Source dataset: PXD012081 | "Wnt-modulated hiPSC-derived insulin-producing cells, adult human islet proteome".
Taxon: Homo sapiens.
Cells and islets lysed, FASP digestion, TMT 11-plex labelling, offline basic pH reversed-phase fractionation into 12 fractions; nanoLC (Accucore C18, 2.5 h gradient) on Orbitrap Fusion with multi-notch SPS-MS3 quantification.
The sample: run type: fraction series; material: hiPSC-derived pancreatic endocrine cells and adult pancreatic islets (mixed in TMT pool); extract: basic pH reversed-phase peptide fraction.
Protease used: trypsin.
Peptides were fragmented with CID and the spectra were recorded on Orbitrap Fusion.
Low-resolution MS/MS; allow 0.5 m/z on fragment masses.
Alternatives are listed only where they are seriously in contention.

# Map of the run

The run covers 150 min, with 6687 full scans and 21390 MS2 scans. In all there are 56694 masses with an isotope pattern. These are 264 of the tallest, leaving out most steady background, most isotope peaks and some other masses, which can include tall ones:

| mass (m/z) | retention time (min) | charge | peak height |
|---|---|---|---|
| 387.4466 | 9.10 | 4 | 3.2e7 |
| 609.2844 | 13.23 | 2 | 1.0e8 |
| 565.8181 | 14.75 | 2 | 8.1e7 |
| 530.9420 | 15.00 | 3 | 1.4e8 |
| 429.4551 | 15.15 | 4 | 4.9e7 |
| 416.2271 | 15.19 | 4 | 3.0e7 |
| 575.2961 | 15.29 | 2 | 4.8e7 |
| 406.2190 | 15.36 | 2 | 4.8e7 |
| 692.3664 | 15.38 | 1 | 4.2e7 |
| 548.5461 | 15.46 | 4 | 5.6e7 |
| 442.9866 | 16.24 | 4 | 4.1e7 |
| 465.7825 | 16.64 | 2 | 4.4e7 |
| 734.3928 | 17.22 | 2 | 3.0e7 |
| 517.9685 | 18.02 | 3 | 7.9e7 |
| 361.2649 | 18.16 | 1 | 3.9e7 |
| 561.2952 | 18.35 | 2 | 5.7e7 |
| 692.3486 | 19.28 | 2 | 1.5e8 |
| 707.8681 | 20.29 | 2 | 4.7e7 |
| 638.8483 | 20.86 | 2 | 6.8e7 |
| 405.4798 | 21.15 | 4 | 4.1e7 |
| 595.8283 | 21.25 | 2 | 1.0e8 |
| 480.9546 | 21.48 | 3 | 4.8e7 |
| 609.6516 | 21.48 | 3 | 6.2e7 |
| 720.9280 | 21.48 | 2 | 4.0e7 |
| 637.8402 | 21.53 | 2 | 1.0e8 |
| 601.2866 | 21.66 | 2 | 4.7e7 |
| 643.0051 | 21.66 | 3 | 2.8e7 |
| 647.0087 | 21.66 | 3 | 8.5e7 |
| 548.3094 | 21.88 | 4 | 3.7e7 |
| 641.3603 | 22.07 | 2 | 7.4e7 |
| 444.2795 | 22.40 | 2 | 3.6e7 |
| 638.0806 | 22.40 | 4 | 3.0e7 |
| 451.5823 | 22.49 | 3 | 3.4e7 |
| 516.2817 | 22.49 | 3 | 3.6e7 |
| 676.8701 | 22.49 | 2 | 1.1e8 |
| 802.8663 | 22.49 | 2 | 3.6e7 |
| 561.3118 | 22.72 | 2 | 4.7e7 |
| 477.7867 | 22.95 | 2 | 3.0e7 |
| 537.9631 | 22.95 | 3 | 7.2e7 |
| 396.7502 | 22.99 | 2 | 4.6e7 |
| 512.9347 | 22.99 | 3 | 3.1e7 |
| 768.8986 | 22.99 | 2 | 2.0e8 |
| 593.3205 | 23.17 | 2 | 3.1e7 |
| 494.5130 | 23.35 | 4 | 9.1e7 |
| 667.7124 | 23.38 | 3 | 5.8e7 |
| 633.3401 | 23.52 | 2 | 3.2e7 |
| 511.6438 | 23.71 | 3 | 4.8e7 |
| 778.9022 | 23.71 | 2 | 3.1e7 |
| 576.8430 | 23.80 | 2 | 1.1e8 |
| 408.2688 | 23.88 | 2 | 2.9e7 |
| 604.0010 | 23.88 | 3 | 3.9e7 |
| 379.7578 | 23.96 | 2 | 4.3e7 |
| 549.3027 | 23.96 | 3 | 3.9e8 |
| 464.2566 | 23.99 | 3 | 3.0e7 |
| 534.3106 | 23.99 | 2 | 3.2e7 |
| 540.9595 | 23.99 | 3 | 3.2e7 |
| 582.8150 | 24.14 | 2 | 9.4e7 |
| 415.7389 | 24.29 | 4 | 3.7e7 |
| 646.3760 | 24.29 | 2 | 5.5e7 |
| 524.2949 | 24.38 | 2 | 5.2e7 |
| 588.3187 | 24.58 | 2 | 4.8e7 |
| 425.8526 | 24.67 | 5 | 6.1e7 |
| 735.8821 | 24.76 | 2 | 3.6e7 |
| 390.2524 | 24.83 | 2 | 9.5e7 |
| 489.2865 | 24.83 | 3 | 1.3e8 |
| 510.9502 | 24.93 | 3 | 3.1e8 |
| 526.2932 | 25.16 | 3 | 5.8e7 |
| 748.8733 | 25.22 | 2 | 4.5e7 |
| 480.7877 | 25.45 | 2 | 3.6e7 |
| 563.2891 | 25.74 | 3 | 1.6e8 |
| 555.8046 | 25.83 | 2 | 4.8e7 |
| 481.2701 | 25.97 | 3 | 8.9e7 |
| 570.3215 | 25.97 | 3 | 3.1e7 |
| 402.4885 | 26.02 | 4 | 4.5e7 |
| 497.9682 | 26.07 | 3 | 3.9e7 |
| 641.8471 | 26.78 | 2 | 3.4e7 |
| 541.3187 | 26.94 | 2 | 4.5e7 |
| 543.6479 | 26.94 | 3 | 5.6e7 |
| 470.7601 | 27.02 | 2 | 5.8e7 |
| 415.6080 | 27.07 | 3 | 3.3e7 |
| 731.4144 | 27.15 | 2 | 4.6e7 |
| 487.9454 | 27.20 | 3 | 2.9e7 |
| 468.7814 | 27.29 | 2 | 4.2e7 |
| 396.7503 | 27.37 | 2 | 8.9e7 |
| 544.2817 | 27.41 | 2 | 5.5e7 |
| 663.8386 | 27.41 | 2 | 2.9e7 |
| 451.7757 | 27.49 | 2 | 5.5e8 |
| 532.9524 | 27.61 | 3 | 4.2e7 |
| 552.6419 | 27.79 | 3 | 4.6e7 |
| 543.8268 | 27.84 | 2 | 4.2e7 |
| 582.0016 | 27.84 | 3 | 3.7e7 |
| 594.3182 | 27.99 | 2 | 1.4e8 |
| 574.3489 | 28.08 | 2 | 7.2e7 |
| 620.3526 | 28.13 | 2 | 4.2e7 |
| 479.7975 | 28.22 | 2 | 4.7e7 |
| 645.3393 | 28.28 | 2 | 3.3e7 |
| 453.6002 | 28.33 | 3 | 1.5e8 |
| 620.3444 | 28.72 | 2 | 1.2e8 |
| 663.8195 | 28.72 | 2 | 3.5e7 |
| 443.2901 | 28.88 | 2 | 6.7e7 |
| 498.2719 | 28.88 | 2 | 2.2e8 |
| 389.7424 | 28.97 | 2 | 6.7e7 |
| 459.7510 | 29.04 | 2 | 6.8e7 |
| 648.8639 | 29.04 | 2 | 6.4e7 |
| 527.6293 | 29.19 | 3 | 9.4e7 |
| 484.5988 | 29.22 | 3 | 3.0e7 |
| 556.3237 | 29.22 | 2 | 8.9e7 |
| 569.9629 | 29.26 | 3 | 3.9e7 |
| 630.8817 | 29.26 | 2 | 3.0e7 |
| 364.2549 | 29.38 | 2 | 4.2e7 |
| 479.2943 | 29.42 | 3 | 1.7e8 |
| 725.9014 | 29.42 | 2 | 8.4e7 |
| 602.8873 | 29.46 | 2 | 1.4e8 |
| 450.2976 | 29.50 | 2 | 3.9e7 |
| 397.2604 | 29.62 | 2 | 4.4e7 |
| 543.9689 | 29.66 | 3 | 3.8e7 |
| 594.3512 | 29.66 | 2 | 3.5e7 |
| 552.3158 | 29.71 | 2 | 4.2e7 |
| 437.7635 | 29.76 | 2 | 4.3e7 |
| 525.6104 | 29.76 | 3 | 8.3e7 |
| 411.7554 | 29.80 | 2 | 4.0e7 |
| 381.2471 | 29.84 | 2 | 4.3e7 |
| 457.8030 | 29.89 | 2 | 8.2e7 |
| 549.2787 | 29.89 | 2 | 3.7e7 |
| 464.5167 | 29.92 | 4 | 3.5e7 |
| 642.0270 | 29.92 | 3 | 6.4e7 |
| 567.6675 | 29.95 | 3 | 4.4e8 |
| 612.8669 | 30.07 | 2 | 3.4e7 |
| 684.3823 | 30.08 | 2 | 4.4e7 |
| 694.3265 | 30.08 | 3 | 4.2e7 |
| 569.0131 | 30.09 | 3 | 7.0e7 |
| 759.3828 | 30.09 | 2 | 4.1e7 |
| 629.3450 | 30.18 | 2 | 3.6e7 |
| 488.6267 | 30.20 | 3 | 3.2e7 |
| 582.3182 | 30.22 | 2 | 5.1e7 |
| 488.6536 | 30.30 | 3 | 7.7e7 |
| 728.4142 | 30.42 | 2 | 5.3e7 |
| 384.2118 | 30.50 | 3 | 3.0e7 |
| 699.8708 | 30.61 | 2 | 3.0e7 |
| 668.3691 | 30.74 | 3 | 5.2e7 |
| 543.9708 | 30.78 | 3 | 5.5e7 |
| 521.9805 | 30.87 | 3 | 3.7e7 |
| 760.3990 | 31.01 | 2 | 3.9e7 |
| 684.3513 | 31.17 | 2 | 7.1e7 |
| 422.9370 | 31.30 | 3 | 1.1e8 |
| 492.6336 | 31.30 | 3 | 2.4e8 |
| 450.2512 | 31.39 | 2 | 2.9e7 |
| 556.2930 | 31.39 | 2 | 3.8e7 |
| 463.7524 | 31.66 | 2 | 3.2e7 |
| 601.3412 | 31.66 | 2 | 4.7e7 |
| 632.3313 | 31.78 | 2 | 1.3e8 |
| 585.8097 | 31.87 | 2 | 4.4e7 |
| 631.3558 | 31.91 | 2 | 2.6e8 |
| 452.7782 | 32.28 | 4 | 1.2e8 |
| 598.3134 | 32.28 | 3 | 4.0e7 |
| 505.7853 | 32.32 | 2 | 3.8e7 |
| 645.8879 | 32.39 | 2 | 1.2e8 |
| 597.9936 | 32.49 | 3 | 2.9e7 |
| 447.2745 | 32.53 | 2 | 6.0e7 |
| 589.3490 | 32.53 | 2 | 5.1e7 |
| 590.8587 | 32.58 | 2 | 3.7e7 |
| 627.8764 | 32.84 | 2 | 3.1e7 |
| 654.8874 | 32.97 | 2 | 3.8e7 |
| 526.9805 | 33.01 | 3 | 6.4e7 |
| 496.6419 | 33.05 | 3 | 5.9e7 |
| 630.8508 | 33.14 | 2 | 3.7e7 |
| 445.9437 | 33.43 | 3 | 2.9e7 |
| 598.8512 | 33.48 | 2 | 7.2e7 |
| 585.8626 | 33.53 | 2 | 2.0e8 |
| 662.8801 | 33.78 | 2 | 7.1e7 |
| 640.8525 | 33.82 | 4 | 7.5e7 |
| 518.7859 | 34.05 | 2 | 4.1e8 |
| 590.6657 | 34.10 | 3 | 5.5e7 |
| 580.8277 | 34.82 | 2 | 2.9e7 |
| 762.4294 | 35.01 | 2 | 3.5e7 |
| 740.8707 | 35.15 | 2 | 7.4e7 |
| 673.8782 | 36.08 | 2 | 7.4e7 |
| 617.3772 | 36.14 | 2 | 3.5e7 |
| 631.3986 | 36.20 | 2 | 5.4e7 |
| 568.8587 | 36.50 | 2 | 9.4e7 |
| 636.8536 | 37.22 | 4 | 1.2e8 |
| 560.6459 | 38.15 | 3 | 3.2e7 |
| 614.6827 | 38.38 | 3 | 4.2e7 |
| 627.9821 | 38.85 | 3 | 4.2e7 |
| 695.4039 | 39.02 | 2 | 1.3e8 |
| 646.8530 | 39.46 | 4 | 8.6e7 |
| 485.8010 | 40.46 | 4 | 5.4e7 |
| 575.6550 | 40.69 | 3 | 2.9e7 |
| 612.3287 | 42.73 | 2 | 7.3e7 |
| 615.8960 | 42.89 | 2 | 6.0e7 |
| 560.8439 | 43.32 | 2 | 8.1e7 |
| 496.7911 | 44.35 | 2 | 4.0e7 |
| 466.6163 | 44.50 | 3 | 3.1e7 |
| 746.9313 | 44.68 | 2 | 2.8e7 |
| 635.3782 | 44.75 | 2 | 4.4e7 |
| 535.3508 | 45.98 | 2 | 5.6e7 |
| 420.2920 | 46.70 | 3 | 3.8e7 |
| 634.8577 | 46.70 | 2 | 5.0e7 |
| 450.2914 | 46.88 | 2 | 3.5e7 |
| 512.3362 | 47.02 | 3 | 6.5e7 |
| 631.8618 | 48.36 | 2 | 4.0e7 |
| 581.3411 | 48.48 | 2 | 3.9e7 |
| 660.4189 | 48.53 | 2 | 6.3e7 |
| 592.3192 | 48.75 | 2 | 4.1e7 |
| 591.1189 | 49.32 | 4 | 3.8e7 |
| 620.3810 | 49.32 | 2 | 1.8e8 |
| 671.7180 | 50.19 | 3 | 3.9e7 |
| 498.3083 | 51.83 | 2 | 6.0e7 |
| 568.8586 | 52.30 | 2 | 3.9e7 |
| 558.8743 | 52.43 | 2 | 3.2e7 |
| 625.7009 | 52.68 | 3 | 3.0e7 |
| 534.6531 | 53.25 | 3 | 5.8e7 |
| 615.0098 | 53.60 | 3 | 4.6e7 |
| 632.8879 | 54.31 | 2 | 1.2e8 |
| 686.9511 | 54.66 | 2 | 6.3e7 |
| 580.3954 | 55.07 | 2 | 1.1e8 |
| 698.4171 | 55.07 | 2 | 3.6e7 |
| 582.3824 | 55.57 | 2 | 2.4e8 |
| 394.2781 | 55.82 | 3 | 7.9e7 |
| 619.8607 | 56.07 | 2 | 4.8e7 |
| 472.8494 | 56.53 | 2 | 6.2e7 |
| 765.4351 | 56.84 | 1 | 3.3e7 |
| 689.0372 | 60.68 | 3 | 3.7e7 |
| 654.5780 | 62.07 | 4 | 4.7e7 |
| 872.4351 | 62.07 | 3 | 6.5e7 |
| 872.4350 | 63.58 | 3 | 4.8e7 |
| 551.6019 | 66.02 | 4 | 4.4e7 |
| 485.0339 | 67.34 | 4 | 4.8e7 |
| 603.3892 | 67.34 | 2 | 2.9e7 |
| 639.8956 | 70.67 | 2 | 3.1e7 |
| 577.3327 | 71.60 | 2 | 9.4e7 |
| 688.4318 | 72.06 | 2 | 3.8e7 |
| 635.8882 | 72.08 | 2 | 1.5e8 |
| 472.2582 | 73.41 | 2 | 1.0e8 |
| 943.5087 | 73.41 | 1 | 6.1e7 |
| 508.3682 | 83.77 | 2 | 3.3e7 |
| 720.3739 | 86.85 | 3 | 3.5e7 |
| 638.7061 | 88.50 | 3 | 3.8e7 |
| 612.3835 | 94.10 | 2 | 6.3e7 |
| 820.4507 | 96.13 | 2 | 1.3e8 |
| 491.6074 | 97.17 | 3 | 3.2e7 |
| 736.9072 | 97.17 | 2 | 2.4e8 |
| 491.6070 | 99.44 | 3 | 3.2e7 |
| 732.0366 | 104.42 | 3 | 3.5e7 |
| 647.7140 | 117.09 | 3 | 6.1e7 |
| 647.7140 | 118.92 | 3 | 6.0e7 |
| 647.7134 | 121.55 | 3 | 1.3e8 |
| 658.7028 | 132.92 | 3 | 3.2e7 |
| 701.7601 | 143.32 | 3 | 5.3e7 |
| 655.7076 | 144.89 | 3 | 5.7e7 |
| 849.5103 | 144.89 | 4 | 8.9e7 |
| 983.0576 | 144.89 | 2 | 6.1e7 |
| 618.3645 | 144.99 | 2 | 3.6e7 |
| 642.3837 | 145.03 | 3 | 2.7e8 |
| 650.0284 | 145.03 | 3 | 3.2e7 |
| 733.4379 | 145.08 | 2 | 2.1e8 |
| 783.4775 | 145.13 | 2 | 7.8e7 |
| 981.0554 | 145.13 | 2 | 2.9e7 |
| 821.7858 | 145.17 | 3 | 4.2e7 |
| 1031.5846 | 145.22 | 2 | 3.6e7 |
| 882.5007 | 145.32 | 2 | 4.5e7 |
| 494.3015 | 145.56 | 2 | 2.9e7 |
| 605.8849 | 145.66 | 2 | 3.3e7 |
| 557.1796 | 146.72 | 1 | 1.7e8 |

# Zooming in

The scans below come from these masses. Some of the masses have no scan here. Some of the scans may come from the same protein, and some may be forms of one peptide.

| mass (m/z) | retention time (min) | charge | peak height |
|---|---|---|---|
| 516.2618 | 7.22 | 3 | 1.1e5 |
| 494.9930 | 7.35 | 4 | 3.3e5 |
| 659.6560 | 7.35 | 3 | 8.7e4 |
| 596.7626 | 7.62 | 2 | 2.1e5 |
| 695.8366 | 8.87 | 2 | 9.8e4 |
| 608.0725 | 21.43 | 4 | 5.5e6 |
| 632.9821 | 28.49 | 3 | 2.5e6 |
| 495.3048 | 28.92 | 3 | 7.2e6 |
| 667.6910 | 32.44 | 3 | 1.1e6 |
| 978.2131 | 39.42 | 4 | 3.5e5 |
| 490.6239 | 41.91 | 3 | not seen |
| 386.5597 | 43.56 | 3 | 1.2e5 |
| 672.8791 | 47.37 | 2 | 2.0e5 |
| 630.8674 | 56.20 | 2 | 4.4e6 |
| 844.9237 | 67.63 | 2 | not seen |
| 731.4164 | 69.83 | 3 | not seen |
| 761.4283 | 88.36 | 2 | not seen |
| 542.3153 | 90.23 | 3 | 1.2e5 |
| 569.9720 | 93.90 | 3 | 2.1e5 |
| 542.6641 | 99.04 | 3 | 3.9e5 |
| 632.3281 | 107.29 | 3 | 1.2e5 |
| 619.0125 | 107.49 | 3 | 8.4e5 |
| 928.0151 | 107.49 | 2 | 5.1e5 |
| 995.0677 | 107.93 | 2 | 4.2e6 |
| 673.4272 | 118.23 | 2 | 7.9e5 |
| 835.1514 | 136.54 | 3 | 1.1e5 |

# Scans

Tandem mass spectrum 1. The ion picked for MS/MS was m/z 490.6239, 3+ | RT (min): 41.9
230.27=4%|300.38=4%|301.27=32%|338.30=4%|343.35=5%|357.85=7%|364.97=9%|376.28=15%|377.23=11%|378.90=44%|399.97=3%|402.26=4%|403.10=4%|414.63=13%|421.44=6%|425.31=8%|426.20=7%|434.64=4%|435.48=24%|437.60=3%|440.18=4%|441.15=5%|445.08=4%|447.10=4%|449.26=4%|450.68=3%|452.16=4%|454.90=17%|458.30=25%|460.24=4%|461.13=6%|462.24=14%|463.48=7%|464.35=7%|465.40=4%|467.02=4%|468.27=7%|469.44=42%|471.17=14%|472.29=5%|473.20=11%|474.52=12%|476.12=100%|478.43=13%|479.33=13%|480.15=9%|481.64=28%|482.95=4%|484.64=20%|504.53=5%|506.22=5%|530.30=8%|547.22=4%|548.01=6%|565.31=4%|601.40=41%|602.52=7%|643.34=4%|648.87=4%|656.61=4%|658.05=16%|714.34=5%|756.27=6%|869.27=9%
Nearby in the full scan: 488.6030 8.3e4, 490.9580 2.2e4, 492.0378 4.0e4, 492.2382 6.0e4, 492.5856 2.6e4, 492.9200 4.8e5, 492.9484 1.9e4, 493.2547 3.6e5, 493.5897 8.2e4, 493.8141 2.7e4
What each peak is: {"y1": 376.28, "y3": 601.40, "y3++": 301.27, "y4": 714.34, "y4++": 357.85, "y6++": 482.95, "b2": 506.22, "b4": 756.27, "b4++": 378.90, "b5++": 435.48, "p-H2O+++": 484.64, "y3 M+1": 602.52}
Proposed sequence: (tmt)-M(ox)ELHIPQK(tmt) [98%]

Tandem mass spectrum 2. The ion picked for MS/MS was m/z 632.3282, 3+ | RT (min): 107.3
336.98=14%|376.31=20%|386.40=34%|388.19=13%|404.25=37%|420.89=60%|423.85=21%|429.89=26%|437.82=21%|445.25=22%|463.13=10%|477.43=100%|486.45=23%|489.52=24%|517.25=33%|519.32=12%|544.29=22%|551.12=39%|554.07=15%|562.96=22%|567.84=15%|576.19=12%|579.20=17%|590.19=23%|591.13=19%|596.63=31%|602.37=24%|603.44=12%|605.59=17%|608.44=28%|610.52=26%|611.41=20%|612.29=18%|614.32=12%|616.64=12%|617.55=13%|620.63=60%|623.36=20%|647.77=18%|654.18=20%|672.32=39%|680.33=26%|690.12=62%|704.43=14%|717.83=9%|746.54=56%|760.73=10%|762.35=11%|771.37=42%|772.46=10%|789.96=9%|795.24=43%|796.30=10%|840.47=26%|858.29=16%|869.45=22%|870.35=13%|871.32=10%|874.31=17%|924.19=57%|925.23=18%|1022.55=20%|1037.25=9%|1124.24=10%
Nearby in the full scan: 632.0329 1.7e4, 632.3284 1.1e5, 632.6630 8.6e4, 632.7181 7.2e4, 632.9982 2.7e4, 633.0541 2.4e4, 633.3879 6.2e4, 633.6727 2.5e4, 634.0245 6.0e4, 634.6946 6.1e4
What each peak is: {"y3": 404.25, "y4": 517.25, "y5": 680.33, "y6": 795.24, "y7++": 463.13, "y8++": 519.32, "y9++": 562.96, "y13++": 789.96, "b2": 445.25, "b3": 544.29, "b4": 672.32, "b5": 771.37, "b7++": 486.45, "b8++": 551.12, "b9++": 608.44, "b10++": 690.12, "b11++": 746.54, "b6-H2O": 840.47, "b7-H2O++": 477.43, "b5 M+1": 772.46, "y6 M+1": 796.30}
Proposed sequence: (tmt)-SQVQVSLEDYINDR [99%]

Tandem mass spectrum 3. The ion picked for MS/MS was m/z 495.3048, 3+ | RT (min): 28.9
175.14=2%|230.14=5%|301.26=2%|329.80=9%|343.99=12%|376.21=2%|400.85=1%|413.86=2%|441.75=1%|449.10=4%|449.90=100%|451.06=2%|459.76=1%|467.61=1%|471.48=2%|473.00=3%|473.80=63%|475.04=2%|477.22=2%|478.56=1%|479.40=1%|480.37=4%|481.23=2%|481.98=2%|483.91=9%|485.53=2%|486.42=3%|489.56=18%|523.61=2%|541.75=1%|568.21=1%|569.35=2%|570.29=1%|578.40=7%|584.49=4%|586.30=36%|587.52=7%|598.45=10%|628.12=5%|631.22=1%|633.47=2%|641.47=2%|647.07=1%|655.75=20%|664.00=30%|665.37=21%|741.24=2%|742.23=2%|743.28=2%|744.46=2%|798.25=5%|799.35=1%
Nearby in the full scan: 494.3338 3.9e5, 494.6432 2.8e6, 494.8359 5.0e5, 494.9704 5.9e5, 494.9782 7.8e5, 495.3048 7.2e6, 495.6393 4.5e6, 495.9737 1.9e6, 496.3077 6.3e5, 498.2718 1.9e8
What each peak is: {"y1": 175.14, "y5": 586.30, "y7": 798.25, "y8++": 578.40, "b2++": 343.99, "b4++": 449.90, "b7++": 598.45, "b8++": 655.75, "p-H2O+++": 489.56, "y7 M+1": 799.35}
Proposed sequence: (tmt)-VK(tmt)PDSPLNR [80%]

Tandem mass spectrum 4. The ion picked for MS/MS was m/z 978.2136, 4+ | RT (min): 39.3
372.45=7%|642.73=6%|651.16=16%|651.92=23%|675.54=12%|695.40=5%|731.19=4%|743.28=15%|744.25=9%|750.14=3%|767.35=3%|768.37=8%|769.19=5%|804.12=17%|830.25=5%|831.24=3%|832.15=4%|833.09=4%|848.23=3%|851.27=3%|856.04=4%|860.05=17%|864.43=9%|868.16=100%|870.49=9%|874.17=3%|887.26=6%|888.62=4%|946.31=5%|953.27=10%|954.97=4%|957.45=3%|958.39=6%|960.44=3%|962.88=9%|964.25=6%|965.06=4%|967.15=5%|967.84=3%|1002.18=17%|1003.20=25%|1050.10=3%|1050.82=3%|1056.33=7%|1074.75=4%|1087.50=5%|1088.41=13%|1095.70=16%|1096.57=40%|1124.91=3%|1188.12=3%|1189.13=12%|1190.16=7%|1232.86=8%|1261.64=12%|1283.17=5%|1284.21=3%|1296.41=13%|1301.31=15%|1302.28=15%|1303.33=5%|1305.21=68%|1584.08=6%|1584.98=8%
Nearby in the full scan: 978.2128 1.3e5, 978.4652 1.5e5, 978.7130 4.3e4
What each peak is: no assignments
Proposed sequence: no reliable match

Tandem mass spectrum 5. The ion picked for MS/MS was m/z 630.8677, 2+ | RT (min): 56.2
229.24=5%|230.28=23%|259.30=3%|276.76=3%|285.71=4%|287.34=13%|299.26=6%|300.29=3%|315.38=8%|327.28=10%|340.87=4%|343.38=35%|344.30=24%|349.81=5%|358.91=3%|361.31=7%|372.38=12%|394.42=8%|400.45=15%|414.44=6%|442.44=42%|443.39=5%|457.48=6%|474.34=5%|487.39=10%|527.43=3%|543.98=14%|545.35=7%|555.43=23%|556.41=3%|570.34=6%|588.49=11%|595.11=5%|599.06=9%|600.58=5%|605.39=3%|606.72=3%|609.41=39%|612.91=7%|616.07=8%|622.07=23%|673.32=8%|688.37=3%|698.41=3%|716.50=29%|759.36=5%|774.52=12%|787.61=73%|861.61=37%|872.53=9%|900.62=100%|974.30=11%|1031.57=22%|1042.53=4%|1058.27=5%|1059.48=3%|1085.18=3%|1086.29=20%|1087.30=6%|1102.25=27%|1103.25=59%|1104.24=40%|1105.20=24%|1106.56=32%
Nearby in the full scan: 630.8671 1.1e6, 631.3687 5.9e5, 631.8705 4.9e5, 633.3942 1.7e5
What each peak is: {"y2": 361.31, "y3": 474.34, "y4": 545.35, "y6": 774.52, "y7": 861.61, "b1": 287.34, "b2": 400.45, "b3": 487.39, "b4": 588.49, "b5": 716.50, "b6": 787.61, "b7": 900.62, "y2-H2O": 343.38, "y4-H2O": 527.43, "b5-H2O": 698.41, "a1": 259.30, "a2": 372.38, "p-H2O++": 622.07}
Proposed sequence: (tmt)-GLSTQAIWR [99%]

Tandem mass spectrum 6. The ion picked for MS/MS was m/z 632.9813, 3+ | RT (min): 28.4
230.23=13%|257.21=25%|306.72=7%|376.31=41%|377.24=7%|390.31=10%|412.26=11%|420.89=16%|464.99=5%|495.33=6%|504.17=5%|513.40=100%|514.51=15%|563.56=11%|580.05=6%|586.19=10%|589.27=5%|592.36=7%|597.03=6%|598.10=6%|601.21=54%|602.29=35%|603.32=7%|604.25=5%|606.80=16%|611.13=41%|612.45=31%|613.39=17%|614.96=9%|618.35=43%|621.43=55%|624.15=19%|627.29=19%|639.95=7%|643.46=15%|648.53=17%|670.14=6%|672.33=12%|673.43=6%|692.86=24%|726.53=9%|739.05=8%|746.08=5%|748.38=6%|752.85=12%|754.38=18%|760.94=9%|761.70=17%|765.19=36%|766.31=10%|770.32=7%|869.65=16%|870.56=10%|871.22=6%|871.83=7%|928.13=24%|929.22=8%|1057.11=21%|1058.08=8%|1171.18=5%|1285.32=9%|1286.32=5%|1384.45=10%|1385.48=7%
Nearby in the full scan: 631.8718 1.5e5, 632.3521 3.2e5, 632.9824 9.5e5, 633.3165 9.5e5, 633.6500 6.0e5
What each peak is: {"y1": 376.31, "y2": 513.40, "y2++": 257.21, "y3": 612.45, "y3++": 306.72, "y4": 726.53, "y5++": 420.89, "y8++": 648.53, "y10++": 754.38, "b1": 390.31, "b4": 765.19, "b7++": 586.19, "b8": 1285.32, "b8++": 643.46, "b9": 1384.45, "b9++": 692.86, "b10++": 761.70, "y2-H2O": 495.33, "p-H2O+++": 627.29, "y1 M+1": 377.24, "y2 M+1": 514.51, "b4 M+1": 766.31, "b8 M+1": 1286.32, "b9 M+1": 1385.48}
Proposed sequence: (tmt)-C(cam)PDYYENNVHK(tmt) [99%]

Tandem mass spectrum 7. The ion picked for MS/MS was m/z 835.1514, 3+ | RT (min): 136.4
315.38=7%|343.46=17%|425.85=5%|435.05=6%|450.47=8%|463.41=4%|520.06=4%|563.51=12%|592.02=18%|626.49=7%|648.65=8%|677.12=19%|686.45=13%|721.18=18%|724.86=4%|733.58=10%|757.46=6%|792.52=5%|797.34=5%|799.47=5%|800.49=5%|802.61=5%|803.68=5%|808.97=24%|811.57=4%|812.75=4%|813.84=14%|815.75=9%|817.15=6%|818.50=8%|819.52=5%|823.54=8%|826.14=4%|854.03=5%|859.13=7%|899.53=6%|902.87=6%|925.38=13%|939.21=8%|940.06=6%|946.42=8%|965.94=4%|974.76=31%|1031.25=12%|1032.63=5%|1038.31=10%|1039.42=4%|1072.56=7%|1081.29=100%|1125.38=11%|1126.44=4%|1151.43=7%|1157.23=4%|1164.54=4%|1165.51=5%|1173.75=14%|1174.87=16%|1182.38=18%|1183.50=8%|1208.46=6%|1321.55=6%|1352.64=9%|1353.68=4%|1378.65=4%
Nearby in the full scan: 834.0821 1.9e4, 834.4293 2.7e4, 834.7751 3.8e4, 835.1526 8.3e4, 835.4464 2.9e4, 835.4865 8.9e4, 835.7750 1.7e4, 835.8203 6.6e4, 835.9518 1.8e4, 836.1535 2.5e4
What each peak is: {"y4": 686.45, "y5": 757.46, "y7": 899.53, "y9": 1125.38, "y10": 1182.38, "y10++": 592.02, "y12": 1352.64, "y12++": 677.12, "y13++": 733.58, "y15++": 818.50, "y16++": 854.03, "y20++": 1032.63, "y21++": 1081.29, "y21+++": 721.18, "b6": 797.34, "b8": 925.38, "b9": 1038.31, "b10": 1151.43, "b11": 1208.46, "b12": 1321.55, "b13": 1378.65, "y10-H2O": 1164.54, "y9++ or y16-H2O+++": 563.51, "b9 M+1": 1039.42, "y9 M+1": 1126.44, "y10 M+1": 1183.50, "y12 M+1": 1353.68}
Proposed sequence: (tmt)-LPGEGNAGLLGLGPEAAAPGK(tmt)R [99%]

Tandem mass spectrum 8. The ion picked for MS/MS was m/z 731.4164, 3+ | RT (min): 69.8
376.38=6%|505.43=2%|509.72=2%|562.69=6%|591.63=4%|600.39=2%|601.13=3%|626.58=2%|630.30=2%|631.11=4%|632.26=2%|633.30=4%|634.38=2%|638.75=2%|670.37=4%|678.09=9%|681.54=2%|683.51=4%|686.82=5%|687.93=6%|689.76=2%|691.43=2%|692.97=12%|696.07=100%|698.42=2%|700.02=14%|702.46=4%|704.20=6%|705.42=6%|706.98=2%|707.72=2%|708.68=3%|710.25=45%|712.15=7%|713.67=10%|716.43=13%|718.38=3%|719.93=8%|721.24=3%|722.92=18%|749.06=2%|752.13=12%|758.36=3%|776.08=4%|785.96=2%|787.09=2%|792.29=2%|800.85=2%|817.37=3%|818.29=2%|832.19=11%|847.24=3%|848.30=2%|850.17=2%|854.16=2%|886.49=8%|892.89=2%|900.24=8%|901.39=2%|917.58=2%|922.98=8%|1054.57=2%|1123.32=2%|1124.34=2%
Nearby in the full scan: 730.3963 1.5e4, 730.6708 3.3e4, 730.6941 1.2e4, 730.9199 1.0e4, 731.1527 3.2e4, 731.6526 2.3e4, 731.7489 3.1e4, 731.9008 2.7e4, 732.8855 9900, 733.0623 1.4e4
What each peak is: no assignments
Proposed sequence: not identified

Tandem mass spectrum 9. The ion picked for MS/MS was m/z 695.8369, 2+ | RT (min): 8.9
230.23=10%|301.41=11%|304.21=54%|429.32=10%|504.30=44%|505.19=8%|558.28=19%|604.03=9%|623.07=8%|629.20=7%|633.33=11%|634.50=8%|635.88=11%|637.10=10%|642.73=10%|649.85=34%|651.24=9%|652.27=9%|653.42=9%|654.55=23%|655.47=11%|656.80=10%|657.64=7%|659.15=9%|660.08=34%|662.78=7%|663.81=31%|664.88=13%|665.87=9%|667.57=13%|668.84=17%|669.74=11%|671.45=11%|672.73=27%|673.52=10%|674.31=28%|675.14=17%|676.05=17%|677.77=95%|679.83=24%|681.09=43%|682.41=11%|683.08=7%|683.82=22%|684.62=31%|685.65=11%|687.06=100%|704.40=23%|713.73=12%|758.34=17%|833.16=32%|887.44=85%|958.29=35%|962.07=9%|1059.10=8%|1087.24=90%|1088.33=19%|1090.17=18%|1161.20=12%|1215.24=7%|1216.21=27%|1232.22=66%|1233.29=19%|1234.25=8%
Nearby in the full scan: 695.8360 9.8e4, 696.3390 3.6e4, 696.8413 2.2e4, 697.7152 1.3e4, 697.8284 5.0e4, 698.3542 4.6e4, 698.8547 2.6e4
What each peak is: {"y2": 304.21, "y4": 504.30, "y5": 633.33, "y6": 704.40, "y7": 833.16, "y8": 962.07, "y9": 1090.17, "b2": 429.32, "b3": 558.28, "b5": 758.34, "b6": 887.44, "b7": 958.29, "b8": 1087.24, "b9": 1216.21, "a4": 659.15, "y4 M+1": 505.19, "b8 M+1": 1088.33}
Proposed sequence: (tmt)-AQEEAEAEER [99%]

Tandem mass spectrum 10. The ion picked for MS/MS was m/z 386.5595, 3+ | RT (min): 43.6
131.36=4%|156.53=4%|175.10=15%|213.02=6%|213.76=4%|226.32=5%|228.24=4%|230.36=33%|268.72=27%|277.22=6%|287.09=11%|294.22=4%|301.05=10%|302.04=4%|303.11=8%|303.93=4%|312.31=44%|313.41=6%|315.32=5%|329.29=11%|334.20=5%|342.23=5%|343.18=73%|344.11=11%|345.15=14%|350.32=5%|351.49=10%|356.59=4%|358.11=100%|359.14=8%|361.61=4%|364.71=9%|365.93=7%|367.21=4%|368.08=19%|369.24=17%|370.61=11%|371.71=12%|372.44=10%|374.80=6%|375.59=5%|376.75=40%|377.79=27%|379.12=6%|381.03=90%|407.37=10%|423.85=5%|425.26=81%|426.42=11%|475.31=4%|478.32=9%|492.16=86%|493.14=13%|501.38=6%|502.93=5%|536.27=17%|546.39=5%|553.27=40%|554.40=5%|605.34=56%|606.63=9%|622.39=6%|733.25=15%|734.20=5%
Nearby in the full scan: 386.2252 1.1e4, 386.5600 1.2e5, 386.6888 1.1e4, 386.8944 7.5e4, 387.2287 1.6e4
What each peak is: {"y1": 175.10, "y2": 312.31, "y2++": 156.53, "y3": 425.26, "y4": 553.27, "y4++": 277.22, "y6++": 407.37, "b1": 345.15, "b3": 605.34, "b4": 733.25, "b4++": 367.21, "b5++": 423.85, "y4-NH3": 536.27, "b4-H2O++": 358.11, "b2 or b6++": 492.16, "y3 M+1": 426.42, "y4 M+1": 554.40, "b4 M+1": 734.20}
Proposed sequence: (tmt)-DFLQLHR [99%]

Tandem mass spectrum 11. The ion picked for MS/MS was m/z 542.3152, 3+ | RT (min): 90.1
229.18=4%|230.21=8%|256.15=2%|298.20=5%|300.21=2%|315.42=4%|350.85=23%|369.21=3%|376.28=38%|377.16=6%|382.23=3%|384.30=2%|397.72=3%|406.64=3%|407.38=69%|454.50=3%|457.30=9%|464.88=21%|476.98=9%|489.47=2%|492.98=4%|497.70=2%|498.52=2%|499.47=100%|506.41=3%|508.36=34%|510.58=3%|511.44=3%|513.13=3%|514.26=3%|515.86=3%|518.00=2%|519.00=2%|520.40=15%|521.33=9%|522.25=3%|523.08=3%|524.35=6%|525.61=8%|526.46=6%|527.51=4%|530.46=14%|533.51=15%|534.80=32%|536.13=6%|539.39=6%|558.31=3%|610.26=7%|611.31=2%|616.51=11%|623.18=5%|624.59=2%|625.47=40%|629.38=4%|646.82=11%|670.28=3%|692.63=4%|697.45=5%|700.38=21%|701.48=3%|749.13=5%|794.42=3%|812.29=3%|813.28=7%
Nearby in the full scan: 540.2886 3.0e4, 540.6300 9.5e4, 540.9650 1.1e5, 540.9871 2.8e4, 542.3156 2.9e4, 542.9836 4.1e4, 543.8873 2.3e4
What each peak is: {"y1": 376.28, "y2": 539.39, "y3": 610.26, "y4": 697.45, "b3": 558.31, "b4": 629.38, "b5": 700.38, "b5++": 350.85, "b6++": 407.38, "b7++": 464.88, "b8++": 508.36, "b10++": 625.47, "b10-H2O++": 616.51, "a3": 530.46, "y1 M+1": 377.16, "b5 M+1": 701.48}
Proposed sequence: (tmt)-SIQAALDSAYK(tmt) [99%]

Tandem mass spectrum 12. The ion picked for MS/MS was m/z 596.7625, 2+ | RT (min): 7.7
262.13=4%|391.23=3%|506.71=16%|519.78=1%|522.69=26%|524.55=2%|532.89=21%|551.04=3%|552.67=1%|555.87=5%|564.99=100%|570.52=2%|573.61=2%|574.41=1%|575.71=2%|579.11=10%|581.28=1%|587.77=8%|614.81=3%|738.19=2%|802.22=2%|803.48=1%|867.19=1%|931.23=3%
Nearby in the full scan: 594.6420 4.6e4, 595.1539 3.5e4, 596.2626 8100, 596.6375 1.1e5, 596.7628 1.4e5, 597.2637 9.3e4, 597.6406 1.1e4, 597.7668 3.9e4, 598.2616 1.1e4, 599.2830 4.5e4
What each peak is: {"y2": 262.13, "y3": 391.23, "b4": 802.22, "b5": 931.23, "p-H2O++": 587.77}
Proposed sequence: (tmt)-M(ox)YM(ox)DESR [99%]

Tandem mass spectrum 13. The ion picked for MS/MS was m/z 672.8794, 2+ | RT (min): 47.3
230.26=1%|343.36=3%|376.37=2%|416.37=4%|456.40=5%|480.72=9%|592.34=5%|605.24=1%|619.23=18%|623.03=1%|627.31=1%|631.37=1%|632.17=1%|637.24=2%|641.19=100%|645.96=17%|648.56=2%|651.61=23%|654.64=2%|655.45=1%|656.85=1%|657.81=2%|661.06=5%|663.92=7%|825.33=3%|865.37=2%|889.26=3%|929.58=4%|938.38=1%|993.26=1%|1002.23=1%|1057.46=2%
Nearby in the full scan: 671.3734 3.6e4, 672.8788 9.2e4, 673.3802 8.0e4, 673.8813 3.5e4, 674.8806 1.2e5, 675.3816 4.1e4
What each peak is: {"y3": 416.37, "b1": 343.36, "b2": 456.40, "b6": 929.58, "p-H2O++": 663.92}
Proposed sequence: (tmt)-LLPM(ox)NDQIR [90%]

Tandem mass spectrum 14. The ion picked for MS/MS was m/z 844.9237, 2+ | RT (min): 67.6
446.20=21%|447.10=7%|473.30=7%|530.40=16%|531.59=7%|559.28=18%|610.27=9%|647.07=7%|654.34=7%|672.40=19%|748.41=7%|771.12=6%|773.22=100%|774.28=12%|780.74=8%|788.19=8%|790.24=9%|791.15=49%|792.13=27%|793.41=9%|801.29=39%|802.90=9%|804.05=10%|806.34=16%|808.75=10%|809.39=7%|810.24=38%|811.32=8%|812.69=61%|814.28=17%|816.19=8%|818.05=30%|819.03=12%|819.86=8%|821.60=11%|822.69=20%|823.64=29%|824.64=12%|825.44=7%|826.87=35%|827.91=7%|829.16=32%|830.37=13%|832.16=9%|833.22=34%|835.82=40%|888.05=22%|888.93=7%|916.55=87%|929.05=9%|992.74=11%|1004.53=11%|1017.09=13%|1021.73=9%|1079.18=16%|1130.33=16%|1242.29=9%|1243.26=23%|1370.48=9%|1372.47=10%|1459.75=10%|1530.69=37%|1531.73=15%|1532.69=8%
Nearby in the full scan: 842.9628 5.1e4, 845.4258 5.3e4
What each peak is: {"y5": 610.27, "y6": 773.22, "y7": 888.05, "y8": 1017.09, "y9": 1130.33, "y10": 1243.26, "y11": 1372.47, "b2": 446.20, "b3": 559.28, "b4": 672.40, "b5": 801.29, "b6": 916.55, "b8": 1242.29, "b9": 1370.48, "b4-H2O": 654.34, "p-H2O++": 835.82, "y6 M+1": 774.28, "y7 M+1": 888.93}
Proposed sequence: (tmt)-SELLEDYYQSGR [99%]

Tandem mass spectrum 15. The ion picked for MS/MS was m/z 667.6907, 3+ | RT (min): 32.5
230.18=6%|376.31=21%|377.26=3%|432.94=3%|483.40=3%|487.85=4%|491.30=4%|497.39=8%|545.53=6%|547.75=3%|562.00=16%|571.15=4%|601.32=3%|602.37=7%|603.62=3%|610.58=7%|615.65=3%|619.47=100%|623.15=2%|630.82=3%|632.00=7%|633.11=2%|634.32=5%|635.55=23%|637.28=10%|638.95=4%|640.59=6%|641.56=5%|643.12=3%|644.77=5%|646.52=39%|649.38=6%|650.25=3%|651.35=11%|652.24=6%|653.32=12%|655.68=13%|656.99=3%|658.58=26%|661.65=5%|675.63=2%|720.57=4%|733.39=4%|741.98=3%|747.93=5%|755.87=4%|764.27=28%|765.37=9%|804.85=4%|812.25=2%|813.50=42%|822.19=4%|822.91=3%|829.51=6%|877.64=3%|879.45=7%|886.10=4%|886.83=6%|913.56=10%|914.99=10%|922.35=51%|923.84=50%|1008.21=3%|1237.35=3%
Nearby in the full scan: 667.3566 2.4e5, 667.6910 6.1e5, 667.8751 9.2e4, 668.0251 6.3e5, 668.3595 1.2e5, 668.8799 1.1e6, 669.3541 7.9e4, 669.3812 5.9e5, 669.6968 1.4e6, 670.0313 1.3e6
What each peak is: {"y1": 376.31, "y2": 491.30, "y3": 651.35, "y4": 764.27, "y5": 879.45, "y8++": 747.93, "y9++": 829.51, "b4++": 497.39, "b5++": 562.00, "b6++": 619.47, "b8++": 755.87, "b9++": 813.50, "y3-NH3": 634.32, "y1 M+1": 377.26, "y3 M+1": 652.24, "y4 M+1": 765.37}
Proposed sequence: (tmt)-NYK(tmt)EEDIC(cam)DK(tmt) [99%]

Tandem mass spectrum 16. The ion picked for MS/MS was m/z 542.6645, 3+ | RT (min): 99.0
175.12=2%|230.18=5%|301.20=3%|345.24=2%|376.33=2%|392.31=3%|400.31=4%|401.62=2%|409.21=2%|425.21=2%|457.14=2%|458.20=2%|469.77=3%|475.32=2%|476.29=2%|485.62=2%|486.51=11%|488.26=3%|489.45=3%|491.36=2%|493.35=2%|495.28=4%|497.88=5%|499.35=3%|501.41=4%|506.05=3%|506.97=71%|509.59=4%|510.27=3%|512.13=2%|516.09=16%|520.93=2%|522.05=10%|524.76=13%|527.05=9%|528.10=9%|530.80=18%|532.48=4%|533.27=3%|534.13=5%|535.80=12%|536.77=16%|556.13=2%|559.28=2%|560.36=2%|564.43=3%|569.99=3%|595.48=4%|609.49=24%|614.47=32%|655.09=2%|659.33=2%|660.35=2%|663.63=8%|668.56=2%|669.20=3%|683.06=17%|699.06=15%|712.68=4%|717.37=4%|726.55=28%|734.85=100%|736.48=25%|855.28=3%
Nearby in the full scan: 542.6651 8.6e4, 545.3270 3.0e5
What each peak is: {"y1": 175.12, "y6++": 506.97, "y7++": 564.43, "y9++": 663.63, "b1": 301.20, "b2": 400.31, "b3": 499.35, "b4": 614.47, "b5++": 486.51, "b6++": 535.80, "b7++": 609.49, "b8++": 683.06, "b9++": 726.55, "b6-H2O++": 527.05, "p-H2O+++": 536.77}
Proposed sequence: (tmt)-AVVDK(tmt)VFFSR [99%]

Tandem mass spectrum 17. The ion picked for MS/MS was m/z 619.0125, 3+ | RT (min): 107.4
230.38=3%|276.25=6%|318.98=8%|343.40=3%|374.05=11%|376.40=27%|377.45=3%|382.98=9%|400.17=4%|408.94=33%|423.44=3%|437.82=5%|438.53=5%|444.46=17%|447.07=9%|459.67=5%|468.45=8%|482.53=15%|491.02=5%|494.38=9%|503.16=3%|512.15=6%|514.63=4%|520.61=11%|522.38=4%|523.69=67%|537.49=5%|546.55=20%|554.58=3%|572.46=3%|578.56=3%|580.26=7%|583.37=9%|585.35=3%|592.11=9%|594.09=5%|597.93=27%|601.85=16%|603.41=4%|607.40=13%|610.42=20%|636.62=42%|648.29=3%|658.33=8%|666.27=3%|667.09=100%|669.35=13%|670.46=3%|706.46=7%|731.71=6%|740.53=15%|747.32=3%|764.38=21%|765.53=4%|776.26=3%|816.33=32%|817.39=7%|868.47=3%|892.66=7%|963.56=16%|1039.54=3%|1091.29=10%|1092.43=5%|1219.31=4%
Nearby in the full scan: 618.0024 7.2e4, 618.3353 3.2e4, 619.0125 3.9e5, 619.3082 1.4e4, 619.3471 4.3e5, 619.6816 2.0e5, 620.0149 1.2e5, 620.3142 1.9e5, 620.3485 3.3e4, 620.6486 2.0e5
What each peak is: {"y1": 376.40, "y2": 523.69, "y3": 636.62, "y4": 764.38, "y4++": 382.98, "y5": 892.66, "y5++": 447.07, "y6": 1039.54, "y6++": 520.61, "y7++": 594.09, "y9++": 706.46, "b1": 343.40, "b2": 444.46, "b4": 669.35, "b5": 816.33, "b5++": 408.94, "b6": 963.56, "b6++": 482.53, "b7++": 546.55, "b8++": 610.42, "b9++": 667.09, "b10++": 740.53, "y1 M+1": 377.45, "b4 M+1": 670.46, "y4 M+1": 765.53, "b5 M+1": 817.39}
Proposed sequence: (tmt)-LTPQM(ox)FQQLM(ox)K(tmt) [99%]

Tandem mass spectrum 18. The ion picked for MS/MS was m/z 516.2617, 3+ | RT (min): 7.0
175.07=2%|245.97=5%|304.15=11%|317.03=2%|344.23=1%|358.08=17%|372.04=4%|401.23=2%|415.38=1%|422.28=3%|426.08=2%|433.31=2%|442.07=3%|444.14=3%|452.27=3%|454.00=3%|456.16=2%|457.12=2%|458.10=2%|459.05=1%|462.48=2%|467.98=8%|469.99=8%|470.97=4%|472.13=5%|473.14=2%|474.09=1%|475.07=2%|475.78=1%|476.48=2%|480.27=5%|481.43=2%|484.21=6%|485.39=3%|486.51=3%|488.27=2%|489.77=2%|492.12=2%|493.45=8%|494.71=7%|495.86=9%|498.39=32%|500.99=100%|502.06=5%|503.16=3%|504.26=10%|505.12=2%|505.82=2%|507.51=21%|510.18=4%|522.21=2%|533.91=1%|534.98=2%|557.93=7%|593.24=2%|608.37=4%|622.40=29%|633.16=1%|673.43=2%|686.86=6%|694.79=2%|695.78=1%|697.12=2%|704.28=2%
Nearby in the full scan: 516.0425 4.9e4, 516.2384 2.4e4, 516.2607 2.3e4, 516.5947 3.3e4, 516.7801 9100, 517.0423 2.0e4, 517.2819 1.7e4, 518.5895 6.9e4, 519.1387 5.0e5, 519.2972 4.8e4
Compared with scan 9, this peptide measures about 156.10 Da heavier. Shared peaks include scan 9's y2, y4 and y6.
What each peak is: {"y2": 304.15, "y3": 433.31, "y4": 504.26, "y6": 704.28, "b5++": 422.28, "b9++": 622.40, "b10++": 686.86, "b4++ or a1": 358.08, "y4 M+1": 505.12}
Proposed sequence: (tmt)-RAQEEAEAEER [99%]

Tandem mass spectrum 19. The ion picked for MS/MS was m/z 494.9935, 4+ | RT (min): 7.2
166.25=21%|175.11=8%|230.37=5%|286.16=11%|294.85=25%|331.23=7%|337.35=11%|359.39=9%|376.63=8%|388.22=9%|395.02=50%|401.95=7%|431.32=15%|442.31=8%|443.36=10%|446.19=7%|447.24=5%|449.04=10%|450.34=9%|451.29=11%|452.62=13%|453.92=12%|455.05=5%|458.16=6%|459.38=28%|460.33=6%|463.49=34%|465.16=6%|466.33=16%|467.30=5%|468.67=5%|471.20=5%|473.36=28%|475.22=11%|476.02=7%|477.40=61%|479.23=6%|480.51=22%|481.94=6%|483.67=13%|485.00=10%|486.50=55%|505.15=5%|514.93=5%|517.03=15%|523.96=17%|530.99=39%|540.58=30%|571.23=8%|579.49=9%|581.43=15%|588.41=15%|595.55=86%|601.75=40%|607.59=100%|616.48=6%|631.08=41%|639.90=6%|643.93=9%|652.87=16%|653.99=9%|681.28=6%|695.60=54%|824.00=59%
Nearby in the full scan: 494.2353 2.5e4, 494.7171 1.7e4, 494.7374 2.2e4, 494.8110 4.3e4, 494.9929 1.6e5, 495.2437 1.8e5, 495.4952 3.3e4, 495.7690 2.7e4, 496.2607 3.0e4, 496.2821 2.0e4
What each peak is: {"y1": 175.11, "y2++": 166.25, "y4++": 294.85, "y6++": 395.02, "y7++": 459.38, "y8++": 523.96, "y10++": 652.87, "y13+++": 540.58, "b2": 446.19, "b4++": 337.35, "b5++": 401.95, "b6++": 466.33, "b7++": 530.99, "b8++": 595.55, "b9++": 631.08, "b10++": 695.60, "b12++": 824.00, "b13+++": 601.75, "y3-H2O": 442.31, "y4-NH3": 571.23, "b1 or y5++": 359.39, "y4 or y9++": 588.41}
Proposed sequence: (tmt)-ESAREEEEAEQERR [99%]

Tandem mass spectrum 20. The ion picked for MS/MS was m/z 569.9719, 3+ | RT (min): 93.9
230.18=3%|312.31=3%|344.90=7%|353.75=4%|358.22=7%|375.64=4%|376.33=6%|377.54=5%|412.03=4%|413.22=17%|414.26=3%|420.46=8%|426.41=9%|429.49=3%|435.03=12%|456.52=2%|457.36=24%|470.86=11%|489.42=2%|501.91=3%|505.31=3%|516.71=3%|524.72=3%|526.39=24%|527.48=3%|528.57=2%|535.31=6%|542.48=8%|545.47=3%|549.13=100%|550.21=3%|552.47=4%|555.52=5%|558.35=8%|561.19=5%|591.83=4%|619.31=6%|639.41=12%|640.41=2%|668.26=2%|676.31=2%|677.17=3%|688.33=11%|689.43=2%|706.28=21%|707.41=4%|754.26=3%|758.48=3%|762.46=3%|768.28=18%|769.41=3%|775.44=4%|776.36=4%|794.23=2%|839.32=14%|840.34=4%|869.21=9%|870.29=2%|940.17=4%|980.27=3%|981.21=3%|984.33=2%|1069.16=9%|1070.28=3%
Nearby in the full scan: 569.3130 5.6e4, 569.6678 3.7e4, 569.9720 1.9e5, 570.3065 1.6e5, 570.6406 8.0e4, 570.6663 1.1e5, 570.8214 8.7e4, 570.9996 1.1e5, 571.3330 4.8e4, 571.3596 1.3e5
What each peak is: {"y3": 413.22, "y5": 639.41, "y6": 768.28, "y7": 839.32, "y8++": 501.91, "y9++": 545.47, "b2": 358.22, "b3": 505.31, "b4": 619.31, "b5": 706.28, "b6": 869.21, "b6++": 435.03, "b7++": 470.86, "b5-H2O": 688.33, "b6-H2O++": 426.41, "y4 or b8-H2O++": 526.39, "y3 M+1": 414.26, "y5 M+1": 640.41, "b5-H2O M+1": 689.43, "b5 M+1": 707.41, "y6 M+1": 769.41, "y7 M+1": 840.34, "b6 M+1": 870.29}
Proposed sequence: (tmt)-AGFNSYAELLTHR [99%]

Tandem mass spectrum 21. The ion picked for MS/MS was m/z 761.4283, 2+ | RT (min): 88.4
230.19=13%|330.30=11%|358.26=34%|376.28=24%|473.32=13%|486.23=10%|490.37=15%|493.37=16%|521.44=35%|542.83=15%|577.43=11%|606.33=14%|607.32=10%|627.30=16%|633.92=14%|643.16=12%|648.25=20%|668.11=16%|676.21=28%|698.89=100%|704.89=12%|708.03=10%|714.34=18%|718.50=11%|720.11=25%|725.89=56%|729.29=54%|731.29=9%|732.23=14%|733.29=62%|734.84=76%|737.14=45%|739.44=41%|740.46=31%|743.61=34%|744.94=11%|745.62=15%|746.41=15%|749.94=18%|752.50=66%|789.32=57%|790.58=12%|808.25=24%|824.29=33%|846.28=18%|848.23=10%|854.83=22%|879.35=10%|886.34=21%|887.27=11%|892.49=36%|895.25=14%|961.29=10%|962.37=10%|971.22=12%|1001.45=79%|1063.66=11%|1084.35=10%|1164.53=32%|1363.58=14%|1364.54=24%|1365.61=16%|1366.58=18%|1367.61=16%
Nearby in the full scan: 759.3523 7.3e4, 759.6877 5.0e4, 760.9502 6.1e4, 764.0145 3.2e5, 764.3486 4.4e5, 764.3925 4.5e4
What each peak is: {"y1": 376.28, "y2": 490.37, "y3": 676.21, "y4": 789.32, "y6": 1001.45, "y7": 1164.53, "b2": 521.44, "b4": 733.29, "b5": 846.28, "y5-H2O": 886.34, "a1": 330.30, "a2": 493.37, "b1 or y1-H2O": 358.26, "p-H2O++": 752.50, "y5-H2O M+1": 887.27}
Proposed sequence: (tmt)-QYPDIWNK(tmt) [98%]

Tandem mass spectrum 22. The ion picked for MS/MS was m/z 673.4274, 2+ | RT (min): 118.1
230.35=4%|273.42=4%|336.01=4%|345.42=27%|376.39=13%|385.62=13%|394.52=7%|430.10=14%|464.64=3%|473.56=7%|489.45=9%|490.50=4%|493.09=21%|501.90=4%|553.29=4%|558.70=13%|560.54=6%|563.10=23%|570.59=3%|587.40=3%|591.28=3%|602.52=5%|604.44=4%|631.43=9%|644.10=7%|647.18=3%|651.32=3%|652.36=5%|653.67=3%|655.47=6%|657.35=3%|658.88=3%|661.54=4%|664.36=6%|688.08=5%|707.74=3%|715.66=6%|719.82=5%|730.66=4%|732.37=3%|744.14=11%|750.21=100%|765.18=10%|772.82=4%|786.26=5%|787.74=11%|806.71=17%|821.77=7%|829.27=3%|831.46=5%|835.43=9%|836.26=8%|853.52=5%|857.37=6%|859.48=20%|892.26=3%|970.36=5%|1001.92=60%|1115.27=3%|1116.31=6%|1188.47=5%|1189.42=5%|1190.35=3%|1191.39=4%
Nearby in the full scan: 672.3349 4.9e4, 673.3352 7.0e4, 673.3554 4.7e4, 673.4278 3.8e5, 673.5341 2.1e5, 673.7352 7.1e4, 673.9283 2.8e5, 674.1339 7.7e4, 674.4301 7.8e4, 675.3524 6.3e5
What each peak is: {"y1": 376.39, "y2": 489.45, "y3": 602.52, "y5": 859.48, "b2": 430.10, "b5": 744.14, "b6": 857.37, "y2 M+1": 490.50}
Proposed sequence: (tmt)-TVGEQLLK(tmt) [90%]

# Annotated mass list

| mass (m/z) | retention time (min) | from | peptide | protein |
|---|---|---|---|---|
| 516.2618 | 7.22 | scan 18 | (tmt)-RAQEEAEAEER | VGF |
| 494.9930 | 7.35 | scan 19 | (tmt)-ESAREEEEAEQERR | VGF |
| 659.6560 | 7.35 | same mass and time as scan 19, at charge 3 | (tmt)-ESAREEEEAEQERR | VGF |
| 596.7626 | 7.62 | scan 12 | (tmt)-M(ox)YM(ox)DESR | ARFGEF1 |
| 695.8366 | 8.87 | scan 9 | (tmt)-AQEEAEAEER | VGF |
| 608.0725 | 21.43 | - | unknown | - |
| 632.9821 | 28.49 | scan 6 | (tmt)-C(cam)PDYYENNVHK(tmt) | ACTR5 |
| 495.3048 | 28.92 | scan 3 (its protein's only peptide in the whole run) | (tmt)-VK(tmt)PDSPLNR (uncertain) | RFX3, if the peptide is right (rests on one peptide) |
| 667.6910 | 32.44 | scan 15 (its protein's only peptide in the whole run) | (tmt)-NYK(tmt)EEDIC(cam)DK(tmt) | SHPRH (rests on one peptide) |
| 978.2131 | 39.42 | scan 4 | unknown | - |
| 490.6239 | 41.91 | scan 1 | (tmt)-M(ox)ELHIPQK(tmt) | STK35 |
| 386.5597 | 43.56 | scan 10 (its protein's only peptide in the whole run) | (tmt)-DFLQLHR | PLD2 (rests on one peptide) |
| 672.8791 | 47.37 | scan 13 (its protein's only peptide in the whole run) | (tmt)-LLPM(ox)NDQIR | UPRT (rests on one peptide) |
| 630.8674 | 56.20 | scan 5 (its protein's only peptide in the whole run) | (tmt)-GLSTQAIWR | LRRC41 (rests on one peptide) |
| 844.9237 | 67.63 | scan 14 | (tmt)-SELLEDYYQSGR | ABCD3 |
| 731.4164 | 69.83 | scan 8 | unknown | - |
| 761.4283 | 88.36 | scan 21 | (tmt)-QYPDIWNK(tmt) | RIC1 |
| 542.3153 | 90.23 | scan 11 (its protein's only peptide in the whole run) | (tmt)-SIQAALDSAYK(tmt) | TMF1 (rests on one peptide) |
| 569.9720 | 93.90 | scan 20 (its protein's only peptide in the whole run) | (tmt)-AGFNSYAELLTHR | ZNF292 (rests on one peptide) |
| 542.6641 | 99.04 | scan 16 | (tmt)-AVVDK(tmt)VFFSR | ABCD3 |
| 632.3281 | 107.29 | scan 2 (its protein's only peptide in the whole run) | (tmt)-SQVQVSLEDYINDR | HNF4A (rests on one peptide) |
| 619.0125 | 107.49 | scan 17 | (tmt)-LTPQM(ox)FQQLM(ox)K(tmt) | EIF4G1 |
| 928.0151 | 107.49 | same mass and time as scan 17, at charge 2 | (tmt)-LTPQM(ox)FQQLM(ox)K(tmt) | EIF4G1 |
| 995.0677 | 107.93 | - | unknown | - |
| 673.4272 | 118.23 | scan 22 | (tmt)-TVGEQLLK(tmt) | RIC1 |
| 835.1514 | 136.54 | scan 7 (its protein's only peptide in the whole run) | (tmt)-LPGEGNAGLLGLGPEAAAPGK(tmt)R | BRD2 (rests on one peptide) |

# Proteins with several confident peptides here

- Scans 9, 18 and 19: 3 peptides of Neurosecretory protein VGF (VGF, O15240). These scans cover residues 359-372 and 585-595 of its 615 residues.
- Scans 14 and 16: 2 peptides of ATP-binding cassette sub-family D member 3 (ABCD3, P28288). These scans cover residues 57-66 and 351-362 of its 659 residues.
- Scans 21 and 22: 2 peptides of Guanine nucleotide exchange factor subunit RIC1 (RIC1, Q4ADV7). These scans cover residues 298-305 and 1141-1148 of its 1423 residues.